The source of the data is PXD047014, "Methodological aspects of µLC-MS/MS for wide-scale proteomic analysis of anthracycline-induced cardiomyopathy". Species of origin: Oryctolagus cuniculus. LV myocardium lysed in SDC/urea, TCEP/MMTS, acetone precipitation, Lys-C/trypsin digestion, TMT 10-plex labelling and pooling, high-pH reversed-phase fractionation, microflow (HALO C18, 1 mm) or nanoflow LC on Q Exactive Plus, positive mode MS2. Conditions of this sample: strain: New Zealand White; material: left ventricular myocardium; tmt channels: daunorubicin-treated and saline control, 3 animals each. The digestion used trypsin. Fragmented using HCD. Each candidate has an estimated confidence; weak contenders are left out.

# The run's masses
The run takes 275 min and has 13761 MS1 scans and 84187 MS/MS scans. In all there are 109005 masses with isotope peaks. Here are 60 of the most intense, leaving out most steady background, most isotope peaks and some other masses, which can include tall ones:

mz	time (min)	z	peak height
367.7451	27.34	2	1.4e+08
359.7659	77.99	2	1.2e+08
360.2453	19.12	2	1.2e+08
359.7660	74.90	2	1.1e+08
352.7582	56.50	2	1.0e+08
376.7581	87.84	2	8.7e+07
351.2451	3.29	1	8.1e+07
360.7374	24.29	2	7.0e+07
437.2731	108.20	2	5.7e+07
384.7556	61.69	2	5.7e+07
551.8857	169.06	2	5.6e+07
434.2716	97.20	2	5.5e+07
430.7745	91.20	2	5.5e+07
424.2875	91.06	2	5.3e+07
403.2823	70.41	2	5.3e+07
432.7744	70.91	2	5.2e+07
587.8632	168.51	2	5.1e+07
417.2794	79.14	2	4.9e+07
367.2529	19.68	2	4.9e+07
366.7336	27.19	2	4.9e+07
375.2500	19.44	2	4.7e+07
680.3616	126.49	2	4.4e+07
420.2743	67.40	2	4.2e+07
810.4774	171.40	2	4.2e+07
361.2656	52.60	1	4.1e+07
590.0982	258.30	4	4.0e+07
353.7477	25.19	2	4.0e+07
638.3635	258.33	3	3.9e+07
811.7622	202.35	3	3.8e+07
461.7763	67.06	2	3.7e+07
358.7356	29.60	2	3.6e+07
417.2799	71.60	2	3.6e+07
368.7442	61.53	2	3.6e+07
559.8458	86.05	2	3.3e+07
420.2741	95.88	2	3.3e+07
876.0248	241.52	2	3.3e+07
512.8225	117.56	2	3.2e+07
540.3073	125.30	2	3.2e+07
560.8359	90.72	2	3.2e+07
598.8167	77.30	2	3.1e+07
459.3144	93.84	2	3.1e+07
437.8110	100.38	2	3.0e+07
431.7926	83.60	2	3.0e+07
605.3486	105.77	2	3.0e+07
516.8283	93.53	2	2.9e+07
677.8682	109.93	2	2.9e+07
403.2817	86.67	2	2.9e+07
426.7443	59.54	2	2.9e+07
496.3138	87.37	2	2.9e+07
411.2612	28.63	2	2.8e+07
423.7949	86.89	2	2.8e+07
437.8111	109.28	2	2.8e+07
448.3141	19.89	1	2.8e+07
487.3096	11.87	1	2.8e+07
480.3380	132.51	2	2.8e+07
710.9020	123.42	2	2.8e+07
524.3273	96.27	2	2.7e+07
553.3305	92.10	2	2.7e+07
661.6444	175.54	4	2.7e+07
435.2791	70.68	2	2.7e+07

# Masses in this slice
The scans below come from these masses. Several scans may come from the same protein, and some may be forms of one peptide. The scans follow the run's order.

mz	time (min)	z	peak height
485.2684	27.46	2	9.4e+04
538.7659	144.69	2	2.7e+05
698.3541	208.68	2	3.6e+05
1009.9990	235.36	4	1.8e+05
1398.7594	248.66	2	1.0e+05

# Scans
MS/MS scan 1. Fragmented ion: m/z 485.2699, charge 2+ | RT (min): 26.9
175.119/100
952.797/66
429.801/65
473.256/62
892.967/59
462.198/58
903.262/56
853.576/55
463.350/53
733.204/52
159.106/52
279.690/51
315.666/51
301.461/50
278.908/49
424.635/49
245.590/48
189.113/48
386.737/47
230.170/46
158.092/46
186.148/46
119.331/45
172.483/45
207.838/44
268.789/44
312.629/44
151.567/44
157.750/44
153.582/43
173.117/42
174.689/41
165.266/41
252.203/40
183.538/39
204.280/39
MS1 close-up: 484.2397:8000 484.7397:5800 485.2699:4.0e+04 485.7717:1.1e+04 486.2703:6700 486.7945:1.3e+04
Candidates: no peptide assigned

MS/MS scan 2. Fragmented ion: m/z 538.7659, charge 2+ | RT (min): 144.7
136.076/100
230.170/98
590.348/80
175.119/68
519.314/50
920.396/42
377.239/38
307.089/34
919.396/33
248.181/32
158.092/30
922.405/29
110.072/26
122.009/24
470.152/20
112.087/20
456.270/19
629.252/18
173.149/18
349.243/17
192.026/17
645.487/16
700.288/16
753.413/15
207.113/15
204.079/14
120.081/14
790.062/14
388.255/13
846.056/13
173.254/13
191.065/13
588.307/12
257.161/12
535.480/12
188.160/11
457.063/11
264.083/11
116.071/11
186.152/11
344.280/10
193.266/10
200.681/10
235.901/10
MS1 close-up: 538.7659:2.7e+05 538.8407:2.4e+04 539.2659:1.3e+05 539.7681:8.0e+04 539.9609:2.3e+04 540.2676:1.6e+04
Candidates: {"[TMT6plex]-FAAAYC[Methylthio]R": "near certain"}
Peaks accounted for: 112.09 (imm R-NH3), 120.08 (imm F), 136.08 (imm Y), 158.09 (y1-NH3), 175.12 (y1), 230.17 (cleaved tag), 307.09 (y2-NH3), 349.24 (a1), 377.24 (b1), 470.15 (y3-NH3), 519.31 (b3), 590.35 (b4), 629.25 (y5), 700.29 (y6), 753.41 (b5)

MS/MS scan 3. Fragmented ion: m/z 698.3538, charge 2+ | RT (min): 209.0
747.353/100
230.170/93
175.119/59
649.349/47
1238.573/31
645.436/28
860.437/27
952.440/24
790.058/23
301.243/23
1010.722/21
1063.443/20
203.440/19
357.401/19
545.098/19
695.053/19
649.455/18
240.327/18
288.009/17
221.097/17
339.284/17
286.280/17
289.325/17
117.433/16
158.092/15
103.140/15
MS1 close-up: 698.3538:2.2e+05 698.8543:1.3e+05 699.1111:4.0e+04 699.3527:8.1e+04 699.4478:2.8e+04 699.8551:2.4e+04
Candidates: {"[TMT6plex]-VDGMDILC[Methylthio]VR": "very likely"}
Peaks accounted for: 158.09 (y1-NH3), 175.12 (y1), 230.17 (cleaved tag), 301.24 (a1), 649.35 (y5), 747.35 (b5), 860.44 (b6), 952.44 (y8)

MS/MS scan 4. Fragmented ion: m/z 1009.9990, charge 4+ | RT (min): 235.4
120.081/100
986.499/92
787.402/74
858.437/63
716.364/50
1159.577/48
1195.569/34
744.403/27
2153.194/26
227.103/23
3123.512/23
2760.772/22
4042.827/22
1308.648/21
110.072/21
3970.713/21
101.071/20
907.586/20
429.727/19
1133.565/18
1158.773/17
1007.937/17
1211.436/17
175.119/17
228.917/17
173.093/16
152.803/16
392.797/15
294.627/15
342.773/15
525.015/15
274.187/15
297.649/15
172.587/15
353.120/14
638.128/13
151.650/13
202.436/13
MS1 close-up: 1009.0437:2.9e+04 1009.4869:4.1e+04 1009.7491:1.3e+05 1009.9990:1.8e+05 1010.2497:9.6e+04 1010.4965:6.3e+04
Candidates: {"[TMT6plex]-EIEDAAQFATADPEPPLEELGHHIYSSNPPFEVR picked at isotope +2": "very likely"}
Peaks accounted for: 101.07 (imm Q), 110.07 (imm H), 120.08 (imm F), 173.09 (internal-AT), 175.12 (y1), 227.10 (internal-PE), 274.19 (y2), 429.73 (y7 2+), 716.36 (b4), 744.40 (y6), 787.40 (b5), 858.44 (b6), 986.50 (b7), 1133.57 (b8), 1159.58 (y20 2+), 1195.57 (y10), 1308.65 (y11)

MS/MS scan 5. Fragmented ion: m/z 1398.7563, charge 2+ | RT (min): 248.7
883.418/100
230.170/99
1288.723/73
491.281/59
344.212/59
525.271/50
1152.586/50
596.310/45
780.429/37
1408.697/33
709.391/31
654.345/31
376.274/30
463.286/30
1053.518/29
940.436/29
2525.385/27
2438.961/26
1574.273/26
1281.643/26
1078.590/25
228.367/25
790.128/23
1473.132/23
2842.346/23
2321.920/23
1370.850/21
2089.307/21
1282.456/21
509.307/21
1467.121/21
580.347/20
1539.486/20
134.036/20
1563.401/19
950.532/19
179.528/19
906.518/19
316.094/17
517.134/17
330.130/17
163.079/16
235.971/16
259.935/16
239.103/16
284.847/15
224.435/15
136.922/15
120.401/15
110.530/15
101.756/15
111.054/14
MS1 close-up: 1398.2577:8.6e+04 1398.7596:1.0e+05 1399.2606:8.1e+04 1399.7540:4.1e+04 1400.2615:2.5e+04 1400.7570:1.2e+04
Candidates: {"[TMT6plex]-NFYGGN[Deamidated]GIVGAQVPLGAGIALAC[Methylthio]K[TMT6plex] picked at isotope +1": "very likely"}
Peaks accounted for: 230.17 (cleaved tag), 344.21 (b1), 376.27 (y1), 463.29 (a2), 491.28 (b2), 509.31 (internal-PLGAGI), 525.27 (y2), 596.31 (y3), 654.35 (b3), 709.39 (y4), 780.43 (y5), 883.42 (b6), 940.44 (b7), 950.53 (y7), 1053.52 (b8), 1078.59 (y9), 1152.59 (b9), 1288.72 (y11), 1408.70 (b12)

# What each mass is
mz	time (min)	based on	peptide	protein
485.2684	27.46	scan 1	unknown	-
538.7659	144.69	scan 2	[TMT6plex]-FAAAYC[Methylthio]R	PDHA1
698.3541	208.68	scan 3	[TMT6plex]-VDGMDILC[Methylthio]VR	PDHA1
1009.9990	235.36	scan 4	[TMT6plex]-EIEDAAQFATADPEPPLEELGHHIYSSNPPFEVR picked at isotope +2	PDHA1
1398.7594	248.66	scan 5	[TMT6plex]-NFYGGN[Deamidated]GIVGAQVPLGAGIALAC[Methylthio]K[TMT6plex] picked at isotope +1	PDHA1

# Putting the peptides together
- Scans 2, 3, 4 and 5: 4 peptides of Pyruvate dehydrogenase E1 component subunit alpha (PDHA1, A0A5F9DSA1). These scans cover residues 168-191, 263-272, 277-283 and 354-387 of its 399 residues.